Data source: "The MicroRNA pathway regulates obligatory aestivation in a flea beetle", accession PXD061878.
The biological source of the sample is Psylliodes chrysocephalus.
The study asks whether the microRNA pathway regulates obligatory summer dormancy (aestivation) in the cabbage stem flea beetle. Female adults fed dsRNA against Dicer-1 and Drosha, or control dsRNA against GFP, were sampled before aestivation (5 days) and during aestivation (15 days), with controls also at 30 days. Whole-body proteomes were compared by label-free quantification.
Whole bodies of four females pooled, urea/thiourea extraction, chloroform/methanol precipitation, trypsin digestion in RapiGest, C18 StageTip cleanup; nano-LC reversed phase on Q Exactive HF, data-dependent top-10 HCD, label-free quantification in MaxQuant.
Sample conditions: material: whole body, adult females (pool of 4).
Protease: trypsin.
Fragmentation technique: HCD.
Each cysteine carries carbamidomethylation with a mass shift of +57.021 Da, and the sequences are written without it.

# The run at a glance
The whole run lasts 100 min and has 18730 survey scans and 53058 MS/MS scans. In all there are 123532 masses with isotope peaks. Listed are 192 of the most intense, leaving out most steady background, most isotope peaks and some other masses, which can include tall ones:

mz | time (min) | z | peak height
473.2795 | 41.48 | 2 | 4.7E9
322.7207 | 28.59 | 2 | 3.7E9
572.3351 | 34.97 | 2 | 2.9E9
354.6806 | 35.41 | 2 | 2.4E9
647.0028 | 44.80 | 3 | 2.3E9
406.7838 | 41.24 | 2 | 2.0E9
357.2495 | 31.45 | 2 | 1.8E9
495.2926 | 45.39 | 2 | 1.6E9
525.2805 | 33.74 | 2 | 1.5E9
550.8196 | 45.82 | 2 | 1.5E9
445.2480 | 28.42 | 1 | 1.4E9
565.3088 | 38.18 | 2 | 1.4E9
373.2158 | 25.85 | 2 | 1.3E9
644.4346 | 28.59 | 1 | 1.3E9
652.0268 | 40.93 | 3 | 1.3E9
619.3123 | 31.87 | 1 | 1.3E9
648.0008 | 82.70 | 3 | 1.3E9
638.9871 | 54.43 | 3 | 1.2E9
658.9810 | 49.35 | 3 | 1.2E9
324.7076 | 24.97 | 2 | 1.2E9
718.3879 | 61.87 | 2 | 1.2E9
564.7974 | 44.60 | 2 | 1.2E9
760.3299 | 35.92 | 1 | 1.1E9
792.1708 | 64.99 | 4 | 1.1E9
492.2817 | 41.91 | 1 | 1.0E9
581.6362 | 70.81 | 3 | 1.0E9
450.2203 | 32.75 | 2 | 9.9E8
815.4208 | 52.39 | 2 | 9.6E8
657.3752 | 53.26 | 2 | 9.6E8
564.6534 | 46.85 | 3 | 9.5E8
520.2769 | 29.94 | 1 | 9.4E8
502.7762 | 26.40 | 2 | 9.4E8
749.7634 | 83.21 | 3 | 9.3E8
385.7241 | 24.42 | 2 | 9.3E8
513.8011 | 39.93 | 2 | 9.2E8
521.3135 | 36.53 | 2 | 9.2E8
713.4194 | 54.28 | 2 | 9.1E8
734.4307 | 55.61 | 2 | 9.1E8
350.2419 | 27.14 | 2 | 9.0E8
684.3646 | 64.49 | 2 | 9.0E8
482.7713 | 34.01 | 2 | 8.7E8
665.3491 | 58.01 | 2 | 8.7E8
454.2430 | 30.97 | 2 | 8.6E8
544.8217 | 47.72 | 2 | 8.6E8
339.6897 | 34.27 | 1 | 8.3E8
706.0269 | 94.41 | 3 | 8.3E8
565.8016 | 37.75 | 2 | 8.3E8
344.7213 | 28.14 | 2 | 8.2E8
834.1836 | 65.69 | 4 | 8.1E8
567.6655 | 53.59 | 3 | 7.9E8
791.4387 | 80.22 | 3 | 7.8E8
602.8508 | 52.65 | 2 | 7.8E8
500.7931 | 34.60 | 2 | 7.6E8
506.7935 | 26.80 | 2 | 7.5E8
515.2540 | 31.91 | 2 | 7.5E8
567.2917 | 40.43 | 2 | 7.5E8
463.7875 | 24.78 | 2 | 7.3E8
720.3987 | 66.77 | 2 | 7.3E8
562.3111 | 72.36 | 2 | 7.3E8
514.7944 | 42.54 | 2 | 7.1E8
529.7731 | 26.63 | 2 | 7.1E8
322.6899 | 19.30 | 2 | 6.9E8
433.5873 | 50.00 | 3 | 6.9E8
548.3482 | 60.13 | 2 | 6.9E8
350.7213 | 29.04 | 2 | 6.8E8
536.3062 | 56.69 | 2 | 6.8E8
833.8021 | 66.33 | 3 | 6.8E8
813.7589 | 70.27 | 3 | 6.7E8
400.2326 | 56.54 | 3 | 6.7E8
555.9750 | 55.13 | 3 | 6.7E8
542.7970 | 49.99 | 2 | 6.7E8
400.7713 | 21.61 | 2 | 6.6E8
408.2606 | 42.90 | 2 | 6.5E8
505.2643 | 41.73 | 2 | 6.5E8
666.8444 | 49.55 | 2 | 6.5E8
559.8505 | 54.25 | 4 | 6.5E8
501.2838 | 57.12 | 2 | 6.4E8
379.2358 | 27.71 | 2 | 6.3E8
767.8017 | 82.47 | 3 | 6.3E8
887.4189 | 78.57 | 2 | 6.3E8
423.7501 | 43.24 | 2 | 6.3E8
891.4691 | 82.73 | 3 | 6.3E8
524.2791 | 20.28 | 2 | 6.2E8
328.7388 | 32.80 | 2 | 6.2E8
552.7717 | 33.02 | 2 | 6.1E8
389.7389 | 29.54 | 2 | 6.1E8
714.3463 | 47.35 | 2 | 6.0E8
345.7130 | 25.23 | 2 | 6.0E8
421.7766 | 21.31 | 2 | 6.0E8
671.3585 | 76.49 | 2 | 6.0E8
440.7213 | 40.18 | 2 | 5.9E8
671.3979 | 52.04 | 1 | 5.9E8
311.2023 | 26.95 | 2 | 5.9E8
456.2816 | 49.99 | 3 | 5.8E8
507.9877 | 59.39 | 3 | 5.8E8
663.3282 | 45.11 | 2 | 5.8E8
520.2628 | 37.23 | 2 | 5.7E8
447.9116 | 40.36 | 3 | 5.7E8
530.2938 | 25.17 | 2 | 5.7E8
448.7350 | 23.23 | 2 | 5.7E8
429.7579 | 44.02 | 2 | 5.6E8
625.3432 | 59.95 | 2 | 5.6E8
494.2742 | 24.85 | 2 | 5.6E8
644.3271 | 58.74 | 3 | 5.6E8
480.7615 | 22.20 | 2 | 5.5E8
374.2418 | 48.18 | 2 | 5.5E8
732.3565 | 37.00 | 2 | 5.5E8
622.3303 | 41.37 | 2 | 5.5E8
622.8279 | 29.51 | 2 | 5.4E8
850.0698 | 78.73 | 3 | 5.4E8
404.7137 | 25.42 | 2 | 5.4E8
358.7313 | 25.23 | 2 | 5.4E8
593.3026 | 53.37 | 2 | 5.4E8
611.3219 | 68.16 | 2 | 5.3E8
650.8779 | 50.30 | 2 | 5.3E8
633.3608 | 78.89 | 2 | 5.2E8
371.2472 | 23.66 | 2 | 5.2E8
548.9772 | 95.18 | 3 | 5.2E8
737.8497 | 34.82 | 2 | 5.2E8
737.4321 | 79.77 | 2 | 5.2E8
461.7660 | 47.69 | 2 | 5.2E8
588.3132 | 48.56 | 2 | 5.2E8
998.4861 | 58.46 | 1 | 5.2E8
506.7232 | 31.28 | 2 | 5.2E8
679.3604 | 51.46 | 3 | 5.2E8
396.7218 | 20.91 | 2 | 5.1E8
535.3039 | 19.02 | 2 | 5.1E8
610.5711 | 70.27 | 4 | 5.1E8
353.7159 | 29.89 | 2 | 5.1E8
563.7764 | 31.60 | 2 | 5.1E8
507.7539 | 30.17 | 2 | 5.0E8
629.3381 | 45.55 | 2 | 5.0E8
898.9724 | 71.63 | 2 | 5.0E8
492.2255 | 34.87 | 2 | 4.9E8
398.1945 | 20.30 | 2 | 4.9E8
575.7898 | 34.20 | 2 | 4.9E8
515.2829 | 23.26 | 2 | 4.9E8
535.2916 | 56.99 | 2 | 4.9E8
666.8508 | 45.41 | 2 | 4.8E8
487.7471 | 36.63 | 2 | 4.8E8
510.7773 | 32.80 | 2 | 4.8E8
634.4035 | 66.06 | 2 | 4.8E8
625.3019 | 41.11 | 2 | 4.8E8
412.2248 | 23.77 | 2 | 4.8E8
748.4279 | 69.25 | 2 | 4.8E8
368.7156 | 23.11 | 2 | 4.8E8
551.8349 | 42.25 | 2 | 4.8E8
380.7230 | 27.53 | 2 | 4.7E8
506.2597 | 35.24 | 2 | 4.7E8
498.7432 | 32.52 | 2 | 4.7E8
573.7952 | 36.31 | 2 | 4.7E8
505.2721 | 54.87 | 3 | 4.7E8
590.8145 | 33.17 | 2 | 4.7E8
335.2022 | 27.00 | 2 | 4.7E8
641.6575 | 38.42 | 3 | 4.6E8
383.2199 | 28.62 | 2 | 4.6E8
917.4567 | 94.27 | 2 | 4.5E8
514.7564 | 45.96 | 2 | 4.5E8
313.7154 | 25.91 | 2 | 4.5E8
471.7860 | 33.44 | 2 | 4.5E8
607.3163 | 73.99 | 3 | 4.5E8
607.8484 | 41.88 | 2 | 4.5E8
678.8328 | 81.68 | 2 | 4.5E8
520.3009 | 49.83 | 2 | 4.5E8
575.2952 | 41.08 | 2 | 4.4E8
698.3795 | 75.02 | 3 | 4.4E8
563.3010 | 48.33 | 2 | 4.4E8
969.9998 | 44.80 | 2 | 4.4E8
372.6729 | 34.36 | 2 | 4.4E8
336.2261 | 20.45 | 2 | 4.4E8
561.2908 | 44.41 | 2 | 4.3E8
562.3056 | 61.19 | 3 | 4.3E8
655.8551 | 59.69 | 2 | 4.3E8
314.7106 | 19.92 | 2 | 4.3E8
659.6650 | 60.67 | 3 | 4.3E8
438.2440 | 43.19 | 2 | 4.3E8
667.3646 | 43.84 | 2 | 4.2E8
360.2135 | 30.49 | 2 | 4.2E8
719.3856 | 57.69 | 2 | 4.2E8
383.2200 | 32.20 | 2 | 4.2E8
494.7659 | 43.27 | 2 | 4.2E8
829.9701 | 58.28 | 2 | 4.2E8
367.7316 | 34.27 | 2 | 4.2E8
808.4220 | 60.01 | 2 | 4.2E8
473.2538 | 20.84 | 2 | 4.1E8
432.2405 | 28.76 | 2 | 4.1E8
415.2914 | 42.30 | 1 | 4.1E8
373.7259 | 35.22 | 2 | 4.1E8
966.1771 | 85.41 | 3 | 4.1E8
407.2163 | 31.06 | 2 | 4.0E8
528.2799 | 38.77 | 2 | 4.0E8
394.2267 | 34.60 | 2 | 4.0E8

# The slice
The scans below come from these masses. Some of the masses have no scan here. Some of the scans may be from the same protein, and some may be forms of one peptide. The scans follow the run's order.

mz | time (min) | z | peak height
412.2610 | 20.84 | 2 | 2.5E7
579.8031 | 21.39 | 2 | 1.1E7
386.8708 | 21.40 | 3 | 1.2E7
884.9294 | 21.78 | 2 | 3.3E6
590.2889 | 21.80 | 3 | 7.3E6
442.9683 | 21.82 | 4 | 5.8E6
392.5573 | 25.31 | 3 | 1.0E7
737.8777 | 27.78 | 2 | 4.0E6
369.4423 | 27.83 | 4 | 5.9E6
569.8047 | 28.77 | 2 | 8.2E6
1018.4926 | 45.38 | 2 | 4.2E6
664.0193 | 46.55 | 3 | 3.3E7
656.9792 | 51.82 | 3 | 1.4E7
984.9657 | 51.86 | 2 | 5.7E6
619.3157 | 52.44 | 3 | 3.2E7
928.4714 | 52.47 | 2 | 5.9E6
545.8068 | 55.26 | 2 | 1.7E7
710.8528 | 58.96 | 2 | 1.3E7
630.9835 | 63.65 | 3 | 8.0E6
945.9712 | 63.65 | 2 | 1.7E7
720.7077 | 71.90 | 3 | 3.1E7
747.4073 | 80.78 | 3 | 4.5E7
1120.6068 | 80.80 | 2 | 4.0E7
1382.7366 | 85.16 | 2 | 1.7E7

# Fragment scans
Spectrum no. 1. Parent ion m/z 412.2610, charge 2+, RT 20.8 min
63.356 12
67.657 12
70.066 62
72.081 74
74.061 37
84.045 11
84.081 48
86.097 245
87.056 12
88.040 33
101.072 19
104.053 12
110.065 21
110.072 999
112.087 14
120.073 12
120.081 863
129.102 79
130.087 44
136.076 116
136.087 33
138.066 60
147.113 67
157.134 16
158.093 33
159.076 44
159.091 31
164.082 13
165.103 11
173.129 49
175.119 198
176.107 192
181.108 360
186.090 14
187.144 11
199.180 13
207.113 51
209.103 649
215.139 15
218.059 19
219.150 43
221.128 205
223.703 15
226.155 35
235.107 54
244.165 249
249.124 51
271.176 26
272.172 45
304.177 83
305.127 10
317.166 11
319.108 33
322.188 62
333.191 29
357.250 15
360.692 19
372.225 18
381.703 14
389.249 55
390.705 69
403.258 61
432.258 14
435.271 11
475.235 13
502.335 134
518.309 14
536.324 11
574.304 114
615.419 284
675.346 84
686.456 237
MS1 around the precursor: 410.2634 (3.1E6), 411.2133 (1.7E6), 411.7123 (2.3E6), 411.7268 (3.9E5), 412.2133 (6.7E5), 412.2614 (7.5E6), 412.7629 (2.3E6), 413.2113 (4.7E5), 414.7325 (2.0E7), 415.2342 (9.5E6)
ID: HAILTIR [99%]
Annotated peaks:
mz,ion
74.061,imm. T
86.097,imm. L/I
110.072,imm. H
112.087,imm. R-NH3
158.093,y1-NH3
175.119,y1
181.108,a2
187.144,int. LT-CO
209.103,b2
215.139,int. LT
271.176,y2-NH3
304.177,b3-H2O
322.188,b3
372.225,y3-NH3
389.249,y3
403.258,prec-H2O(2+)
435.271,b4
502.335,y4
518.309,b5-H2O
536.324,b5
615.419,y5
686.456,y6

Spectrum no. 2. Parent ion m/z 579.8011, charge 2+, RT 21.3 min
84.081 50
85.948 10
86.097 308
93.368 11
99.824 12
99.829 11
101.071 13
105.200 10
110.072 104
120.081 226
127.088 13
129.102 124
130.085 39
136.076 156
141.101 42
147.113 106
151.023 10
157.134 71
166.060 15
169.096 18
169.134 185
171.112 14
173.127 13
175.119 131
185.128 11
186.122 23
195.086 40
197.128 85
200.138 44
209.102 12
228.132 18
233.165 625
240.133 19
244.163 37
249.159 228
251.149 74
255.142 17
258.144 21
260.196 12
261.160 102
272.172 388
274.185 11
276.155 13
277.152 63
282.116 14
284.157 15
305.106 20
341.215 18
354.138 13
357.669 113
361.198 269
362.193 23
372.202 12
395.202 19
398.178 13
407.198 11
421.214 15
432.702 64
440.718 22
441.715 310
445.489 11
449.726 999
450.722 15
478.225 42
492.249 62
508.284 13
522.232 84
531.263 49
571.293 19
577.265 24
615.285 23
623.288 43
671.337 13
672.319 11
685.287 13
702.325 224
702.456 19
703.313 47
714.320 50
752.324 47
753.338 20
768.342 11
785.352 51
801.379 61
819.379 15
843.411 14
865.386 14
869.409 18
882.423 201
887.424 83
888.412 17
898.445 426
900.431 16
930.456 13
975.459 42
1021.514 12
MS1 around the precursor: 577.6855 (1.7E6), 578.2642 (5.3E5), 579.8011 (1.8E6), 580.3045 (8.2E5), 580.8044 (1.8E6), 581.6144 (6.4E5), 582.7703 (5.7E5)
ID: FIPVSHAMEK [99%]
Annotated peaks:
mz,ion
84.081,imm. K-NH3
86.097,imm. L/I
110.072,imm. H
120.081,imm. F
129.102,y1-H2O
130.085,y1-NH3
147.113,y1
169.134,int. PV-CO
197.128,int. PV
209.102,int. HA
233.165,a2
258.144,y2-H2O
261.160,b2
276.155,y2
395.202,int. VSHA
407.198,y3
440.718,y8-H2O(2+)
449.726,y8(2+)
571.293,prec-NH3(2+)
615.285,y5
702.325,y6
898.445,y8

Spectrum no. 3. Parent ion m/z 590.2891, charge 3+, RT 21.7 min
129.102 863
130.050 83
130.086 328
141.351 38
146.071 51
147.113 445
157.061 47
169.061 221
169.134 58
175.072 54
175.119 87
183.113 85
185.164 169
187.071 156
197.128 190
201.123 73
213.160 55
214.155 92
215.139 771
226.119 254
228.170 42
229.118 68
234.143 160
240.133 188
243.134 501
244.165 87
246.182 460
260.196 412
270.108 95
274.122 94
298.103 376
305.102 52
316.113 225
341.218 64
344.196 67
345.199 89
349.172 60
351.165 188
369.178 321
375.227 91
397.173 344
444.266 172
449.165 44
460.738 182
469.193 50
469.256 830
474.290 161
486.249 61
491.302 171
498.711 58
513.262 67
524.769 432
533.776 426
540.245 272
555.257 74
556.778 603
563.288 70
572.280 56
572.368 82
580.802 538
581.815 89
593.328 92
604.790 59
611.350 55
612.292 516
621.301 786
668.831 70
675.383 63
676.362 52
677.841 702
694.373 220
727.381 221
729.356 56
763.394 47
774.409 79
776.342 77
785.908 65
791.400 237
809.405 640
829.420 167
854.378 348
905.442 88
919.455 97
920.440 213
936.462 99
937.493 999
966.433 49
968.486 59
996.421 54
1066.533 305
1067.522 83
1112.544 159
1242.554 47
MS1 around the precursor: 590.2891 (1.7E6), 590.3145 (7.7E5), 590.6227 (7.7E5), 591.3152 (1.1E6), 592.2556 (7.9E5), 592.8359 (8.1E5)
ID: EGEVIESGGHYHVEVK [99%]
Annotated peaks:
mz,ion
129.102,y1-H2O
130.086,y1-NH3
147.113,y1
169.061,b2-H2O
187.071,b2
228.170,y2-H2O
246.182,y2
298.103,b3-H2O
316.113,b3
375.227,y3
397.173,b4-H2O
474.290,y4
513.262,y9(2+)
556.778,y10(2+)
611.350,y5
612.292,y11-H2O(2+)
621.301,y11(2+)
668.831,y12-H2O(2+)
677.841,y12(2+)
727.381,y13(2+)
774.409,y6
968.486,y8
1112.544,y10

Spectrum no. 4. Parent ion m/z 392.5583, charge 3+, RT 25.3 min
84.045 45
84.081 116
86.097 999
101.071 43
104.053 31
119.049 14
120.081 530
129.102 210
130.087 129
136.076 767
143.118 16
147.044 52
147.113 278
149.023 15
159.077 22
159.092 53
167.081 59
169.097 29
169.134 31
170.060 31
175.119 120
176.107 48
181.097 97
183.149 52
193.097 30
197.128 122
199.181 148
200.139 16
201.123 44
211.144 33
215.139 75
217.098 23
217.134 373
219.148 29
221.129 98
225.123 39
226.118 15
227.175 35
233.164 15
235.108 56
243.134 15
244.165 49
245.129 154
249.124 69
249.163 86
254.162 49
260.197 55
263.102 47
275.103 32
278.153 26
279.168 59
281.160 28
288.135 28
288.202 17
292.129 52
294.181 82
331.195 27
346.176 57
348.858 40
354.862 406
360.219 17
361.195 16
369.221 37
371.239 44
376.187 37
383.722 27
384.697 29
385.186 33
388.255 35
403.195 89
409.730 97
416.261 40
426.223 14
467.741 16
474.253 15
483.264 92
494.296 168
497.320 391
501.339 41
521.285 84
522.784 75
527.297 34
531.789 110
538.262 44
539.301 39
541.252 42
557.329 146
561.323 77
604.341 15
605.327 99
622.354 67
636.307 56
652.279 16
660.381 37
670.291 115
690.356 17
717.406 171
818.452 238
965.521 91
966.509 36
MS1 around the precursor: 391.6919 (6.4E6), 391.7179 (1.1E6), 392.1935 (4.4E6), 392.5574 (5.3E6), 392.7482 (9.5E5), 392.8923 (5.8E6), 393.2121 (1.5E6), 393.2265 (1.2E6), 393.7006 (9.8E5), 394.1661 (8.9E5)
ID: IPFTGYPRPK [99%]
Annotated peaks:
mz,ion
84.081,imm. K-NH3
86.097,imm. L/I
120.081,imm. F
129.102,y1-H2O
130.087,y1-NH3
136.076,imm. Y
147.113,y1
159.077,int. TG
183.149,a2
211.144,b2
217.134,int. PF-CO
221.129,int. FT-CO
244.165,y2
245.129,int. PF
249.124,int. FT
249.163,y4(2+)
254.162,int. PR
346.176,int. PFT
354.862,y9(3+)
403.195,int. PFTG
409.730,y7(2+)
483.264,y8(2+)
497.320,y4
522.784,y9-H2O(2+)
531.789,y9(2+)
660.381,y5
717.406,y6
818.452,y7
965.521,y8

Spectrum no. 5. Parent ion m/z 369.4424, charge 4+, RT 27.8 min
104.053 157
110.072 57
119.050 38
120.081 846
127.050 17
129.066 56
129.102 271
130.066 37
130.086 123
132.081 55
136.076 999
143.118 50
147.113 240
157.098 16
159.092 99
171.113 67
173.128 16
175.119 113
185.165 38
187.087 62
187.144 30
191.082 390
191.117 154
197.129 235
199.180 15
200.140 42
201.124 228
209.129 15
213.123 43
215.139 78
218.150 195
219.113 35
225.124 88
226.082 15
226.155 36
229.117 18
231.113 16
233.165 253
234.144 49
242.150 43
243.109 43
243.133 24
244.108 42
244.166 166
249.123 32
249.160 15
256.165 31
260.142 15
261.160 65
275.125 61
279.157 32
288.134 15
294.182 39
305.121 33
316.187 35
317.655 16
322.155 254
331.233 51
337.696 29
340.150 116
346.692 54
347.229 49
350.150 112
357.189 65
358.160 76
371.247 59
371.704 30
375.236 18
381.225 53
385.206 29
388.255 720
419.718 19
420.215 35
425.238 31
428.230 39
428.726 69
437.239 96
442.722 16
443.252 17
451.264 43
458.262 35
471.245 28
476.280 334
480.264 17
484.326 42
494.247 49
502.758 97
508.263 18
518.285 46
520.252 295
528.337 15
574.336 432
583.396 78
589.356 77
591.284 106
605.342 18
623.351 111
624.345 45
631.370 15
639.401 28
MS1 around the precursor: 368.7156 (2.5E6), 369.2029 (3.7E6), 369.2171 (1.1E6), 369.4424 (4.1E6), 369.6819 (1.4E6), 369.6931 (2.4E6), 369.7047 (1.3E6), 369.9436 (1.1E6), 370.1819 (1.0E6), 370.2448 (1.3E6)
ID: EIDIMNQLHHPK [99%]
Annotated peaks:
mz,ion
104.053,imm. M
110.072,imm. H
129.102,y1-H2O
130.086,y1-NH3
147.113,y1
191.117,y3(2+)
215.139,a2
225.124,b2-H2O
226.155,y2-H2O
243.133,b2
244.166,y2
316.187,y5(2+)
340.150,b3-H2O
358.160,b3
371.704,y6-NH3(2+)
381.225,y3
428.726,y7-NH3(2+)
437.239,y7(2+)
443.252,a4
471.245,b4
494.247,y8-NH3(2+)
502.758,y8(2+)
518.285,y4
631.370,y5

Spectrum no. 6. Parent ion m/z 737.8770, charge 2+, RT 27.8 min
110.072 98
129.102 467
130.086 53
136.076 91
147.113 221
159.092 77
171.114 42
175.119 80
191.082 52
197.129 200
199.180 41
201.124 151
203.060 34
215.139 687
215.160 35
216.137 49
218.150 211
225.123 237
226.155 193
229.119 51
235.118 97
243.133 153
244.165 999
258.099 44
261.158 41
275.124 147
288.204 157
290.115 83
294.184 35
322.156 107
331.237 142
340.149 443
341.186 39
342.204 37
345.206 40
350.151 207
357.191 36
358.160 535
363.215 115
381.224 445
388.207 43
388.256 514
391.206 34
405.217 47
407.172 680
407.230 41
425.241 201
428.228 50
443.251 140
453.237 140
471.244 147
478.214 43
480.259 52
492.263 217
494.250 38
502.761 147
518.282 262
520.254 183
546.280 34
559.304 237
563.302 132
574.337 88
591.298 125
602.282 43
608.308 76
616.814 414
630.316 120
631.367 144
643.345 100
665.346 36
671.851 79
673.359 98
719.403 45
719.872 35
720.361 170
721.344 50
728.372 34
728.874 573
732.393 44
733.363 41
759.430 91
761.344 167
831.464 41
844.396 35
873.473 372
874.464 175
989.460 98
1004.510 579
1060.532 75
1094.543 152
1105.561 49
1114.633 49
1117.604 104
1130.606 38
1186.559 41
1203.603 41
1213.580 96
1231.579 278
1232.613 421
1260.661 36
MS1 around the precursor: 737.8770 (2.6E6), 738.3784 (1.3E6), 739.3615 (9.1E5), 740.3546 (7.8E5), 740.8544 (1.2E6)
The same neutral mass as scan 5, at another charge and at about the same time. Recurring here: that scan's b3, b4, y1, y2, y3, y4, y5 and y8(2+).
ID: EIDIMNQLHHPK [99%]
Annotated peaks:
mz,ion
110.072,imm. H
129.102,y1-H2O
130.086,y1-NH3
147.113,y1
201.124,int. ID-CO
215.139,a2
225.123,b2-H2O
226.155,y2-H2O
229.119,int. ID
235.118,int. HP
243.133,b2
244.165,y2
275.124,int. HH
340.149,b3-H2O
342.204,int. IDI
358.160,b3
363.215,y3-H2O
381.224,y3
388.207,int. LHH
443.251,a4
453.237,b4-H2O
471.244,b4
494.250,y8-NH3(2+)
502.761,y8(2+)
518.282,y4
559.304,y9(2+)
602.282,b5
608.308,y10-NH3(2+)
616.814,y10(2+)
631.367,y5
673.359,y11(2+)
728.874,prec-H2O(2+)
759.430,y6
844.396,b7
873.473,y7
1004.510,y8
1094.543,b9
1117.604,y9
1213.580,b10-H2O
1231.579,b10
1232.613,y10

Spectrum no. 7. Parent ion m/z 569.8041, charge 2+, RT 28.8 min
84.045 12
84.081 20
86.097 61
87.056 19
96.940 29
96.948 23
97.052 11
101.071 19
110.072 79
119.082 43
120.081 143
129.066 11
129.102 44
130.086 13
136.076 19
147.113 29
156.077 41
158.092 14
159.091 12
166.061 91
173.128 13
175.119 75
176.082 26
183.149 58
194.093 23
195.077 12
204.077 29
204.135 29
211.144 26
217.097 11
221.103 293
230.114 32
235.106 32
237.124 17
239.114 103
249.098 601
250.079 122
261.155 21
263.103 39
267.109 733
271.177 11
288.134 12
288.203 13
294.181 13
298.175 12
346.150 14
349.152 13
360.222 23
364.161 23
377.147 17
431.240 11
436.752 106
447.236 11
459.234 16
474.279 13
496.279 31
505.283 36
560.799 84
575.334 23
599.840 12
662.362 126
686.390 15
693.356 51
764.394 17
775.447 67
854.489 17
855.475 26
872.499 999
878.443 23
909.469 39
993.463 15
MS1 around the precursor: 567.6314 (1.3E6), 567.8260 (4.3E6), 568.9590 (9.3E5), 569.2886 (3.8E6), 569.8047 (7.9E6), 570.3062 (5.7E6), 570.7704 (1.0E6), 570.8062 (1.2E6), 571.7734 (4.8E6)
ID: EHPLSTWIR [99%]
Annotated peaks:
mz,ion
84.045,imm. E-H2O
86.097,imm. L/I
110.072,imm. H
158.092,y1-NH3
159.091,imm. W
175.119,y1
183.149,int. PL-CO
211.144,int. PL
239.114,a2
249.098,b2-H2O
267.109,b2
271.177,y2-NH3
288.134,int. TW
288.203,y2
298.175,int. PLS
346.150,b3-H2O
364.161,b3
436.752,y7(2+)
459.234,b4-H2O
474.279,y3
496.279,y8-H2O(2+)
505.283,y8(2+)
560.799,prec-H2O(2+)
575.334,y4
662.362,y5
775.447,y6
854.489,y7-H2O
855.475,y7-NH3
872.499,y7
Further peaks fit a co-eluting peptide: FDNAGFEGVGK (2+), giving y1 147.113, y2 204.135, b2 263.103, y4 360.222, b3 377.147, y7 693.356, y8 764.394, y10 993.463

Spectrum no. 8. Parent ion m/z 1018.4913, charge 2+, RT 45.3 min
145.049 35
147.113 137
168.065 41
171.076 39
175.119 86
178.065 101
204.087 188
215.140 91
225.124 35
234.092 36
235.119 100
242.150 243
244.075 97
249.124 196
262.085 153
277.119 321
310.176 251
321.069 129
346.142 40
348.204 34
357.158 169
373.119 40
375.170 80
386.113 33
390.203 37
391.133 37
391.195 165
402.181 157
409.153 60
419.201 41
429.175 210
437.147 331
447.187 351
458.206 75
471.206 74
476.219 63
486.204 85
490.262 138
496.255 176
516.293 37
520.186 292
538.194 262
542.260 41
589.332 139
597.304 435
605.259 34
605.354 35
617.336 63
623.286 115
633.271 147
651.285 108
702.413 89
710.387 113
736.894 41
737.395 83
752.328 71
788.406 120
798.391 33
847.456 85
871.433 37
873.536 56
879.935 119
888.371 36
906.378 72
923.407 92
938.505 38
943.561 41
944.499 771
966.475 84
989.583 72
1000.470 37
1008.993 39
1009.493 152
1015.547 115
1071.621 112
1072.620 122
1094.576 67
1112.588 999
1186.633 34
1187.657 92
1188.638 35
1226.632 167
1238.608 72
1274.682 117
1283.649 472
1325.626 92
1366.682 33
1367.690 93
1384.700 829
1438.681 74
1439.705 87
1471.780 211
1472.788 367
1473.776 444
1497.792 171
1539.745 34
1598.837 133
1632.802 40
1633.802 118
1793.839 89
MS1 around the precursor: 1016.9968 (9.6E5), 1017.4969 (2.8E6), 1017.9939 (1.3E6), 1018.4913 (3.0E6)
ID: FECTITGNPAPHITWYK via the M+1 peak [99%]
Annotated peaks:
mz,ion
147.113,y1
215.140,int. TI
234.092,int. CT-CO
235.119,int. PH
244.075,int. CT-H2O
249.124,a2
262.085,int. CT
277.119,b2
310.176,y2
348.204,int. PHI
357.158,int. CTI-H2O
375.170,int. CTI
409.153,a3
437.147,b3
476.219,int. CTIT
496.255,y3
516.293,int. PAPHI
520.186,b4-H2O
538.194,b4
597.304,y4
617.336,int. PAPHIT
623.286,a5
633.271,b5-H2O
651.285,b5
710.387,y5
752.328,b6
798.391,int. PHITWY
879.935,y15(2+)
944.499,y7
1008.993,prec-H2O(2+)
1009.493,prec-H2O(2+) M+1
1094.576,y9-H2O
1112.588,y9
1226.632,y10
1283.649,y11
1366.682,y12-H2O
1367.690,y12-H2O M+1
1384.700,y12
1438.681,b13
1497.792,y13
1598.837,y14

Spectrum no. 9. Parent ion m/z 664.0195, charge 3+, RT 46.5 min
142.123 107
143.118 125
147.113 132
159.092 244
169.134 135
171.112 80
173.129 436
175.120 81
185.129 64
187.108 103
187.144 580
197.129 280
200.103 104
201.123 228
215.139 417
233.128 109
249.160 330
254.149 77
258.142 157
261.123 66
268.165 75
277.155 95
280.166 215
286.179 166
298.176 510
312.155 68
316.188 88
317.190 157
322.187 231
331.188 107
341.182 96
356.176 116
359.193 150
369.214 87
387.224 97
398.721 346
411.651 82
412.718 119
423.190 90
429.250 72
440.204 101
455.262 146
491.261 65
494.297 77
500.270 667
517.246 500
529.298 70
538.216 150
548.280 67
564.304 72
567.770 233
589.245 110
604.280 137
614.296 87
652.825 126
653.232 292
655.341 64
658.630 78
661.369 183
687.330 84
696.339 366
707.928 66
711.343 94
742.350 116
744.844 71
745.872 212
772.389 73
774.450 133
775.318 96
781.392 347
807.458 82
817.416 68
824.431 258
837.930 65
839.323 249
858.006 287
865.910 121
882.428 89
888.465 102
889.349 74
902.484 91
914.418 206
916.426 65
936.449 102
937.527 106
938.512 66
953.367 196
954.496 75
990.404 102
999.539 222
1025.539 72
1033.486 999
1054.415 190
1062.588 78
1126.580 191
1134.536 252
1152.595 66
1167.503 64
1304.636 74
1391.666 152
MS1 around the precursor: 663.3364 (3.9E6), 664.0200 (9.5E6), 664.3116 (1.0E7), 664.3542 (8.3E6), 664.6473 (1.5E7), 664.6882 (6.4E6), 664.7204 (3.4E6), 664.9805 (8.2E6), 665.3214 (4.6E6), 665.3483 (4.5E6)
ID: LTTIAVSGLTPGHQYEFR [99%]
Annotated peaks:
mz,ion
175.120,y1
187.144,a2
197.129,b2-H2O
215.139,b2
298.176,b3-H2O
316.188,b3
322.187,y2
359.193,int. SGLT
369.214,int. GLTP
387.224,int. TTIA
440.204,y6(2+)
517.246,y8(2+)
567.770,y9(2+)
614.296,y4
652.825,y11(2+)
687.330,y12-H2O(2+)
696.339,y12(2+)
742.350,y5
745.872,y13(2+)
772.389,y14-H2O(2+)
781.392,y14(2+)
837.930,y15(2+)
888.465,y16(2+)
936.449,y7
1033.486,y8
1134.536,y9
1304.636,y11
1391.666,y12

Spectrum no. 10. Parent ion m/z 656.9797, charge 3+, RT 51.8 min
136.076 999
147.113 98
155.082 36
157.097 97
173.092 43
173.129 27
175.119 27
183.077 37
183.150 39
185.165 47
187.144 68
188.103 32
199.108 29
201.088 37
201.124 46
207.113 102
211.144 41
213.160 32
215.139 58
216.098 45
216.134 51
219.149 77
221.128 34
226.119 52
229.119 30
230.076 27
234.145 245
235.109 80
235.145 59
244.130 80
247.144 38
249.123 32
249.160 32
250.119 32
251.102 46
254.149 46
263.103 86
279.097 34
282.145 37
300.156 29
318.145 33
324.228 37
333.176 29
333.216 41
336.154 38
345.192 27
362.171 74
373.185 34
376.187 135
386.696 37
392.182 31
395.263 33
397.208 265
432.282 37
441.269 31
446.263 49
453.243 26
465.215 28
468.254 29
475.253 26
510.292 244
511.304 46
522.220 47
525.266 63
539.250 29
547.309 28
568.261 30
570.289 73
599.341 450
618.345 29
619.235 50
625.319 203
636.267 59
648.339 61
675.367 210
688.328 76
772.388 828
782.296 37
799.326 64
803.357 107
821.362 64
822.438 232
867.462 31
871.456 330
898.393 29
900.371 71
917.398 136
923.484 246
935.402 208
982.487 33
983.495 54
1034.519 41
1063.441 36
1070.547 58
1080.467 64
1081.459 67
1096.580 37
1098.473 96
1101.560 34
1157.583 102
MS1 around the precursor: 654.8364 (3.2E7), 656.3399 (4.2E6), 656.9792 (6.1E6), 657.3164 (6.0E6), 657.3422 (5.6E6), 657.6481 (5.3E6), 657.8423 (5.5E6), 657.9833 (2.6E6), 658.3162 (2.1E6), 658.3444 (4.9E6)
ID: EAVKDYDNYVFDIYSK [99%]
Annotated peaks:
mz,ion
136.076,imm. Y
147.113,y1
173.092,a2
183.077,b2-H2O
199.108,y3(2+)
201.088,b2
201.124,int. DI-CO
216.134,y2-H2O
219.149,int. VF-CO
229.119,int. DI
230.076,int. DN
234.145,y2
235.109,int. FD-CO
244.130,int. KD
247.144,int. VF
251.102,int. YS
263.103,int. FD
279.097,int. DY
282.145,b3-H2O
300.156,b3
362.171,int. VFD
376.187,int. FDI
386.696,y6(2+)
392.182,int. DIY
397.208,y3
475.253,int. VFDI
510.292,y4
522.220,int. KDYD
525.266,b5-H2O
539.250,int. FDIY
625.319,y5
688.328,b6-H2O
772.388,y6
803.357,b7-H2O
821.362,b7
871.456,y7
917.398,b8-H2O
935.402,b8
1034.519,y8
1080.467,b9-H2O
1098.473,b9

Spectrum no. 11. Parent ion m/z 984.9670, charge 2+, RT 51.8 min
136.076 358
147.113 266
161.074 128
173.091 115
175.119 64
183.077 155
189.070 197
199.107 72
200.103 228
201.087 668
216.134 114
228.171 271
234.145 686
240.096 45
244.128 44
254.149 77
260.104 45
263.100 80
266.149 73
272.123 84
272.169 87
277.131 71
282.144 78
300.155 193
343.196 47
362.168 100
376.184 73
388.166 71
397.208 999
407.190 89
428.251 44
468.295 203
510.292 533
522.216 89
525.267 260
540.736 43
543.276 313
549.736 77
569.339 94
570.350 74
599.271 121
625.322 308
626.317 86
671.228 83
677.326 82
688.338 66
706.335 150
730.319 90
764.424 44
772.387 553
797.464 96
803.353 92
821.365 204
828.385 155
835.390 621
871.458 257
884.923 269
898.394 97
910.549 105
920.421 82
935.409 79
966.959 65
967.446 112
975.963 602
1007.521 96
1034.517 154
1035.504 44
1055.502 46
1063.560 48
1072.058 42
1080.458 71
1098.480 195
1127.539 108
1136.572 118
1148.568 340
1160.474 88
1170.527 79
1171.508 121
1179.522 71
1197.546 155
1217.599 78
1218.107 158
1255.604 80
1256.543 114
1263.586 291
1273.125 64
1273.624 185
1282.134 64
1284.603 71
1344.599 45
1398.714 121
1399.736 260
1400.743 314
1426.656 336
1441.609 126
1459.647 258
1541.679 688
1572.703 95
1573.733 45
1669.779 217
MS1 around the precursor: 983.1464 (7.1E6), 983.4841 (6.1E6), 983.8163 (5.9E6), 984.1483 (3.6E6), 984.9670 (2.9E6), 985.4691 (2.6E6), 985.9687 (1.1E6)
Same neutral mass as scan 10, at another charge and at about the same time. The peaks in common include scan 10's y1, y2, y3, y4, y5, y6, y7 and y8.
ID: EAVKDYDNYVFDIYSK [99%]
Annotated peaks:
mz,ion
136.076,imm. Y
147.113,y1
173.091,a2
183.077,b2-H2O
201.087,b2
216.134,y2-H2O
228.171,int. VK
234.145,y2
244.128,int. KD
263.100,int. FD
282.144,b3-H2O
300.155,b3
343.196,int. VKD
362.168,int. VFD
376.184,int. FDI
397.208,y3
407.190,int. KDY
428.251,b4
510.292,y4
522.216,int. KDYD
525.267,b5-H2O
540.736,b9-H2O(2+)
543.276,b5
549.736,b9(2+)
599.271,b10(2+)
625.322,y5
688.338,b6-H2O
706.335,b6
730.319,b12(2+)
772.387,y6
803.353,b7-H2O
821.365,b7
835.390,y13(2+)
871.458,y7
884.923,y14(2+)
935.409,b8
975.963,prec-H2O(2+)
1034.517,y8
1080.458,b9-H2O
1098.480,b9
1148.568,y9
1179.522,b10-H2O
1197.546,b10
1263.586,y10
1344.599,b11
1426.656,y11
1441.609,b12-H2O
1459.647,b12
1541.679,y12
1572.703,b13
1669.779,y13

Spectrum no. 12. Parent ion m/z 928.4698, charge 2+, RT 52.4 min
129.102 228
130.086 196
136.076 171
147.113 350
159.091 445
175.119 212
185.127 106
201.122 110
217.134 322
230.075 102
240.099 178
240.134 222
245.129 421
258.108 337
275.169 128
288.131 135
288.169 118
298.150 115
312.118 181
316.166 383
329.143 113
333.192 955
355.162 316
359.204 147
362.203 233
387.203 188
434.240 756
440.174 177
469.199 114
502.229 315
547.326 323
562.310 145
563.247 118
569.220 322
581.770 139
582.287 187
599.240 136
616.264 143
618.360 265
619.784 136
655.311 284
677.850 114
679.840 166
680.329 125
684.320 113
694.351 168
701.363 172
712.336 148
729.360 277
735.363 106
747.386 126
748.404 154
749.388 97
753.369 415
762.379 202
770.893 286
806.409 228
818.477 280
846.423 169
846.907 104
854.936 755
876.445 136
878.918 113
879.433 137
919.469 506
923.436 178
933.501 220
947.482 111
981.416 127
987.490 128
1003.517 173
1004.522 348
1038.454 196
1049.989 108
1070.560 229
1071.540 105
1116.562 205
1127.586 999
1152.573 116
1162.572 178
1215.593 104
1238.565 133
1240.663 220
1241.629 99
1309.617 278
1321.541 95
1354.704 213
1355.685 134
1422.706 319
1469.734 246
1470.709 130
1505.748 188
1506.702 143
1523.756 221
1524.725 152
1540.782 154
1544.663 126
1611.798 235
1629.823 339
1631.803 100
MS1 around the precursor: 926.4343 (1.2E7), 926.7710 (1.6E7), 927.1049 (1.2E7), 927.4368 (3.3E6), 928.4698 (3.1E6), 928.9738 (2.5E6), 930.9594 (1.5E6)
ID: FPAADNIGHDSLALTWK [99%]
Annotated peaks:
mz,ion
129.102,y1-H2O
130.086,y1-NH3
147.113,y1
159.091,imm. W
185.127,int. LA
201.122,int. SL
217.134,a2
230.075,int. DN
240.134,int. PAA
245.129,b2
258.108,int. AAD
288.169,a3
298.150,b3-H2O
316.166,b3
333.192,y2
355.162,int. PAAD
387.203,b4
434.240,y3
502.229,b5
547.326,y4
563.247,b11(2+)
582.287,int. PAADNI
599.240,b6-NH3
616.264,b6
618.360,y5
619.784,b12(2+)
655.311,b13(2+)
677.850,y12(2+)
701.363,a7
712.336,b7-NH3
729.360,b7
735.363,y13(2+)
753.369,b15-H2O(2+)
762.379,b15(2+)
770.893,y14(2+)
806.409,y15(2+)
818.477,y7
846.423,b16-H2O(2+)
846.907,b16-NH3(2+)
854.936,y16(2+)
919.469,prec-H2O(2+)
923.436,b9
933.501,y8
1038.454,b10
1070.560,y9
1127.586,y10
1238.565,b12
1240.663,y11
1309.617,b13
1354.704,y12
1422.706,b14
1469.734,y13
1505.748,b15-H2O
1506.702,b15-NH3
1523.756,b15
1540.782,y14
1611.798,y15

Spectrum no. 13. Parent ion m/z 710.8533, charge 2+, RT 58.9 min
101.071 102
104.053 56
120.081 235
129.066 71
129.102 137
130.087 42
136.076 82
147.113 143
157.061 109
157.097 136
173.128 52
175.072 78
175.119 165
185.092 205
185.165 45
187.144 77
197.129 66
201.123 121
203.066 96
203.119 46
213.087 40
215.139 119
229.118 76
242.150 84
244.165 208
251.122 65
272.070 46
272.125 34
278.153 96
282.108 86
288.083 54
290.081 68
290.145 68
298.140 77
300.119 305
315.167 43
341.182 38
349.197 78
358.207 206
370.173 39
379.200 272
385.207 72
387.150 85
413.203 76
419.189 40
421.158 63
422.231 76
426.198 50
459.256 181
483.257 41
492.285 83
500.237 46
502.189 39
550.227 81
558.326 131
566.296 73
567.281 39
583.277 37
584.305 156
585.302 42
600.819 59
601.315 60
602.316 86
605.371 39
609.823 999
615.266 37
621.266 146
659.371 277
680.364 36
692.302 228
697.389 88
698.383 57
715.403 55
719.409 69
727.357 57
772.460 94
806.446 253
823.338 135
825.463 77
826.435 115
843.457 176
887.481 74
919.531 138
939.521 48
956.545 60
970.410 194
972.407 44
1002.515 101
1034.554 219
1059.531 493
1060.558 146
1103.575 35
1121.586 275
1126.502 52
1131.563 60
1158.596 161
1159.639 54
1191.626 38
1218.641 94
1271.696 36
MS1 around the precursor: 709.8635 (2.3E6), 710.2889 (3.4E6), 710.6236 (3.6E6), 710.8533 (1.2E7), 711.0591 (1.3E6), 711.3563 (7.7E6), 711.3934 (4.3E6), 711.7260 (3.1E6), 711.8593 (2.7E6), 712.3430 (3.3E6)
ID: SDPSDLSNLITMK [99%]
Annotated peaks:
mz,ion
104.053,imm. M
129.102,y1-H2O
130.087,y1-NH3
147.113,y1
175.072,a2
203.066,b2
272.125,a3
278.153,y2
282.108,b3-H2O
300.119,b3
315.167,int. LSN
379.200,y3
387.150,b4
413.203,int. PSDL
492.285,y4
500.237,int. PSDLS
600.819,y11-H2O(2+)
601.315,y11-NH3(2+)
605.371,y5
609.823,y11(2+)
615.266,b6
719.409,y6
806.446,y7
919.531,y8
1034.554,y9
1103.575,y10-H2O
1121.586,y10
1218.641,y11

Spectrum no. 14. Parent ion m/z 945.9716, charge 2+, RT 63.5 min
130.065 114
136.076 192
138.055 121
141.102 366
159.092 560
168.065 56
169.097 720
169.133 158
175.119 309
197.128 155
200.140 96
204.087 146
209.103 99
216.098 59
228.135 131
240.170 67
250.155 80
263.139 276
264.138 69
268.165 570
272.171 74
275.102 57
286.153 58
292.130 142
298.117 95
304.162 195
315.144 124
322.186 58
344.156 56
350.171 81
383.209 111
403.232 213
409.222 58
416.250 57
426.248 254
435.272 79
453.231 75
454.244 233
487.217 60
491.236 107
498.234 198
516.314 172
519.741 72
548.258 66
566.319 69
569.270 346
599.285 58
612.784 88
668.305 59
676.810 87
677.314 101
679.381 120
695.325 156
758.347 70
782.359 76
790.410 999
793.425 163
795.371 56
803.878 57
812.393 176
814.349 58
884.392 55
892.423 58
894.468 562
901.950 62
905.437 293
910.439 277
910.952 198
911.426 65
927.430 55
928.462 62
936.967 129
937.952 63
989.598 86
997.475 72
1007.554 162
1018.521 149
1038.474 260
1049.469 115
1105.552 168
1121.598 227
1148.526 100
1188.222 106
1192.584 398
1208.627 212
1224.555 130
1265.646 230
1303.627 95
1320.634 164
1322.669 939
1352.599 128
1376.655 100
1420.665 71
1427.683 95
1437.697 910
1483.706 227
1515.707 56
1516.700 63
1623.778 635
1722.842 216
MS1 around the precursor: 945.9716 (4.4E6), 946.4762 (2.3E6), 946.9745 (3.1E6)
ID: APVWDGGSNITNYLVER [99%]
Annotated peaks:
mz,ion
136.076,imm. Y
141.102,a2
159.092,imm. W
169.097,b2
169.133,int. PV-CO
175.119,y1
197.128,int. PV
200.140,int. NI-CO
216.098,int. TN
228.135,int. NI
240.170,a3
250.155,b3-H2O
268.165,b3
286.153,y2-H2O
304.162,y2
383.209,int. PVW
403.232,y3
426.248,a4
454.244,b4
498.234,int. PVWD
516.314,y4
569.270,b5
679.381,y5
793.425,y6
803.878,y14-NH3(2+)
812.393,y14(2+)
884.392,b9
894.468,y7
936.967,prec-H2O(2+)
997.475,b10
1007.554,y8
1121.598,y9
1208.627,y10
1265.646,y11
1322.669,y12
1420.665,y13-NH3
1437.697,y13
1623.778,y14
1722.842,y15

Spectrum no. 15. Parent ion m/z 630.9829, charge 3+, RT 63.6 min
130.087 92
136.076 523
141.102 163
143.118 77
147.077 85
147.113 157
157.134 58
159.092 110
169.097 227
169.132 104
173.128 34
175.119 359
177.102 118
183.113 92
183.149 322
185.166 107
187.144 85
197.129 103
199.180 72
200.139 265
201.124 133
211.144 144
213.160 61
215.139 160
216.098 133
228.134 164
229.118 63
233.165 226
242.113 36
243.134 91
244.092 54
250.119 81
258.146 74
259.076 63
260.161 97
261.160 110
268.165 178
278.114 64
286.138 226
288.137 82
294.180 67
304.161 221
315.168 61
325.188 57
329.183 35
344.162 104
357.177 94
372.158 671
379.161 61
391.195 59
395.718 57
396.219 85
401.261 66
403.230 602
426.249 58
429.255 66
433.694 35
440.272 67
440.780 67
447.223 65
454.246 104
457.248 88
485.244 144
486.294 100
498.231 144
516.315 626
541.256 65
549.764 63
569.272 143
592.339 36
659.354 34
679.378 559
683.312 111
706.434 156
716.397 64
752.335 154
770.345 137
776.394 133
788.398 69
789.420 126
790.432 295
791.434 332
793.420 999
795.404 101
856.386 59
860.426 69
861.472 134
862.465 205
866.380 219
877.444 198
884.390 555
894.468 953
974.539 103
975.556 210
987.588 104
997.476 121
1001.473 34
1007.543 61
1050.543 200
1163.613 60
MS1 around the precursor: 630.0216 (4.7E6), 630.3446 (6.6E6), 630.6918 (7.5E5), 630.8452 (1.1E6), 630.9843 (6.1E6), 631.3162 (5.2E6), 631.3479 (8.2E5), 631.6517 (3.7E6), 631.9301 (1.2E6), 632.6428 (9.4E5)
The same neutral mass as scan 14, at another charge and at about the same time. The peaks in common include that scan's y1, y2, y3, y4, y5, y6, y7 and y8.
ID: APVWDGGSNITNYLVER [98%]
Annotated peaks:
mz,ion
136.076,imm. Y
141.102,a2
159.092,imm. W
169.097,b2
169.132,int. PV-CO
175.119,y1
185.166,int. LV-CO
187.144,int. IT-CO
197.129,int. PV
200.139,int. NI-CO
201.124,int. VE-CO
213.160,int. LV
215.139,int. IT
216.098,int. TN
228.134,int. NI
229.118,int. VE
250.119,int. NY-CO
268.165,b3
278.114,int. NY
304.161,y2
315.168,int. SNI
329.183,int. NIT
379.161,int. TNY
391.195,int. NYL
403.230,y3
426.249,a4
454.246,b4
498.231,int. PVWD
516.315,y4
569.272,b5
679.378,y5
683.312,b7
752.335,b8-H2O
770.345,b8
776.394,y6-NH3
793.420,y6
866.380,b9-H2O
877.444,y7-NH3
884.390,b9
894.468,y7
997.476,b10
1007.543,y8

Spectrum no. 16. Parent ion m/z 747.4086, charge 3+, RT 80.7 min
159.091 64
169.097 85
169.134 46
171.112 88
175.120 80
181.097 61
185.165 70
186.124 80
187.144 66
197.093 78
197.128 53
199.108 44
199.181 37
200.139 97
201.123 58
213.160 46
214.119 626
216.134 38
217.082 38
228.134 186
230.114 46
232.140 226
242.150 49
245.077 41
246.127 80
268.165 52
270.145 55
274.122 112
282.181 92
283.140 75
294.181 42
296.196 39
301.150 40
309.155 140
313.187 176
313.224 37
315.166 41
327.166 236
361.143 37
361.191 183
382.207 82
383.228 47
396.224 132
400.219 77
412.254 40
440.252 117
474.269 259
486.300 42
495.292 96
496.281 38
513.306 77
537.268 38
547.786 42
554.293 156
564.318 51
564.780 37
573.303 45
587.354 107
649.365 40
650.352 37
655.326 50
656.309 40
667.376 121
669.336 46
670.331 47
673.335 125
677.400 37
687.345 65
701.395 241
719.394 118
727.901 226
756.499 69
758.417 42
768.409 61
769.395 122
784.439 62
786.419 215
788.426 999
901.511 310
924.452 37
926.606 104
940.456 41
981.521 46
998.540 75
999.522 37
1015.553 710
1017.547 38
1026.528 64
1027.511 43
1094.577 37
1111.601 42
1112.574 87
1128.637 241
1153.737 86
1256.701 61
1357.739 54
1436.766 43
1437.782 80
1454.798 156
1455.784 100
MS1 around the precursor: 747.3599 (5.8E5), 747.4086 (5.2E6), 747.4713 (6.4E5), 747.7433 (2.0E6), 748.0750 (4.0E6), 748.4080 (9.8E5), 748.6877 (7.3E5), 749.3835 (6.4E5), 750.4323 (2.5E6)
ID: VNVSLCLPTQINISNLIEGR [99%]
Annotated peaks:
mz,ion
171.112,int. PT-CO
175.120,y1
181.097,y3(2+)
186.124,a2
197.093,b2-NH3
199.108,int. PT
200.139,int. IN-CO
201.123,int. SL
214.119,b2
228.134,int. IN
230.114,int. TQ
232.140,y2
242.150,int. QI
246.127,int. LC-CO
274.122,int. LC
283.140,int. NVS-H2O
294.181,y5(2+)
301.150,int. NVS
309.155,int. PTQ-H2O
313.187,b3
315.166,int. NIS
327.166,int. PTQ
382.207,b4-H2O
400.219,b4
440.252,int. LPTQ
474.269,y4
495.292,b5-H2O
496.281,b5-NH3
513.306,b5
554.293,int. PTQIN
587.354,y5
655.326,b6-H2O
656.309,b6-NH3
667.376,int. PTQINI
673.335,b6
701.395,y6
719.394,y13-NH3(2+)
727.901,y13(2+)
768.409,b7-H2O
769.395,b7-NH3
784.439,y14(2+)
786.419,b7
788.426,y7
901.511,y8
1015.553,y9
1094.577,b10-H2O
1111.601,y10-NH3
1112.574,b10
1128.637,y10
1256.701,y11
1357.739,y12
1437.782,y13-NH3
1454.798,y13

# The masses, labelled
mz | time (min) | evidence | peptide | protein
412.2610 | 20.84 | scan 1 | HAILTIR | non-specific serine/threonine protein kinase (A0A9P0CR31)
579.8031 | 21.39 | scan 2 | FIPVSHAMEK | non-specific serine/threonine protein kinase (A0A9P0CR31)
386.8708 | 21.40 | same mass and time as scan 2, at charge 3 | FIPVSHAMEK | non-specific serine/threonine protein kinase (A0A9P0CR31)
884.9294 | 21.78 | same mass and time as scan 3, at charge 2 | EGEVIESGGHYHVEVK | non-specific serine/threonine protein kinase (A0A9P0CR31)
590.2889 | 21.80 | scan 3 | EGEVIESGGHYHVEVK | non-specific serine/threonine protein kinase (A0A9P0CR31)
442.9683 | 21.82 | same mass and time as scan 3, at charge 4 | EGEVIESGGHYHVEVK | non-specific serine/threonine protein kinase (A0A9P0CR31)
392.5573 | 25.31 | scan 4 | IPFTGYPRPK | non-specific serine/threonine protein kinase (A0A9P0CR31)
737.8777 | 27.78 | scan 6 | EIDIMNQLHHPK | non-specific serine/threonine protein kinase (A0A9P0CR31)
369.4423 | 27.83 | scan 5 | EIDIMNQLHHPK | non-specific serine/threonine protein kinase (A0A9P0CR31)
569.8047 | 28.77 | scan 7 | EHPLSTWIR | non-specific serine/threonine protein kinase (A0A9P0CR31)
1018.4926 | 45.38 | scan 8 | FECTITGNPAPHITWYK via the M+1 peak | non-specific serine/threonine protein kinase (A0A9P0CR31)
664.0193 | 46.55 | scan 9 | LTTIAVSGLTPGHQYEFR | non-specific serine/threonine protein kinase (A0A9P0CR31)
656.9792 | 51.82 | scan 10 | EAVKDYDNYVFDIYSK | non-specific serine/threonine protein kinase (A0A9P0CR31)
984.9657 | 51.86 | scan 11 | EAVKDYDNYVFDIYSK | non-specific serine/threonine protein kinase (A0A9P0CR31)
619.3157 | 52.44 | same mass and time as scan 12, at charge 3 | FPAADNIGHDSLALTWK | non-specific serine/threonine protein kinase (A0A9P0CR31)
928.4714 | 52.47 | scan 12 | FPAADNIGHDSLALTWK | non-specific serine/threonine protein kinase (A0A9P0CR31)
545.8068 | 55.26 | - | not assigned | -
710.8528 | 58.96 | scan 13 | SDPSDLSNLITMK | non-specific serine/threonine protein kinase (A0A9P0CR31)
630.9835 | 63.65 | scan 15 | APVWDGGSNITNYLVER | non-specific serine/threonine protein kinase (A0A9P0CR31)
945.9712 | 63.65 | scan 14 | APVWDGGSNITNYLVER | non-specific serine/threonine protein kinase (A0A9P0CR31)
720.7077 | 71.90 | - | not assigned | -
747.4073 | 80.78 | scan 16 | VNVSLCLPTQINISNLIEGR | non-specific serine/threonine protein kinase (A0A9P0CR31)
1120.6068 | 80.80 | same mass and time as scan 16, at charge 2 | VNVSLCLPTQINISNLIEGR | non-specific serine/threonine protein kinase (A0A9P0CR31)
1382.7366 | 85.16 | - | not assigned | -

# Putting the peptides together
- Scans 1, 2, 3, 4, 5, 6, 7, 8, 9, 10, 11, 12, 13, 14, 15 and 16: 13 peptides of non-specific serine/threonine protein kinase (PSYICH_LOCUS4557, A0A9P0CR31). These scans cover residues 7549-7568, 7622-7638, 7720-7729, 7735-7750, 7753-7759, 7797-7830, 7832-7840, 7846-7863, 7873-7885, 7912-7927, 7974-7983 and 7989-8000 of its 8904 residues.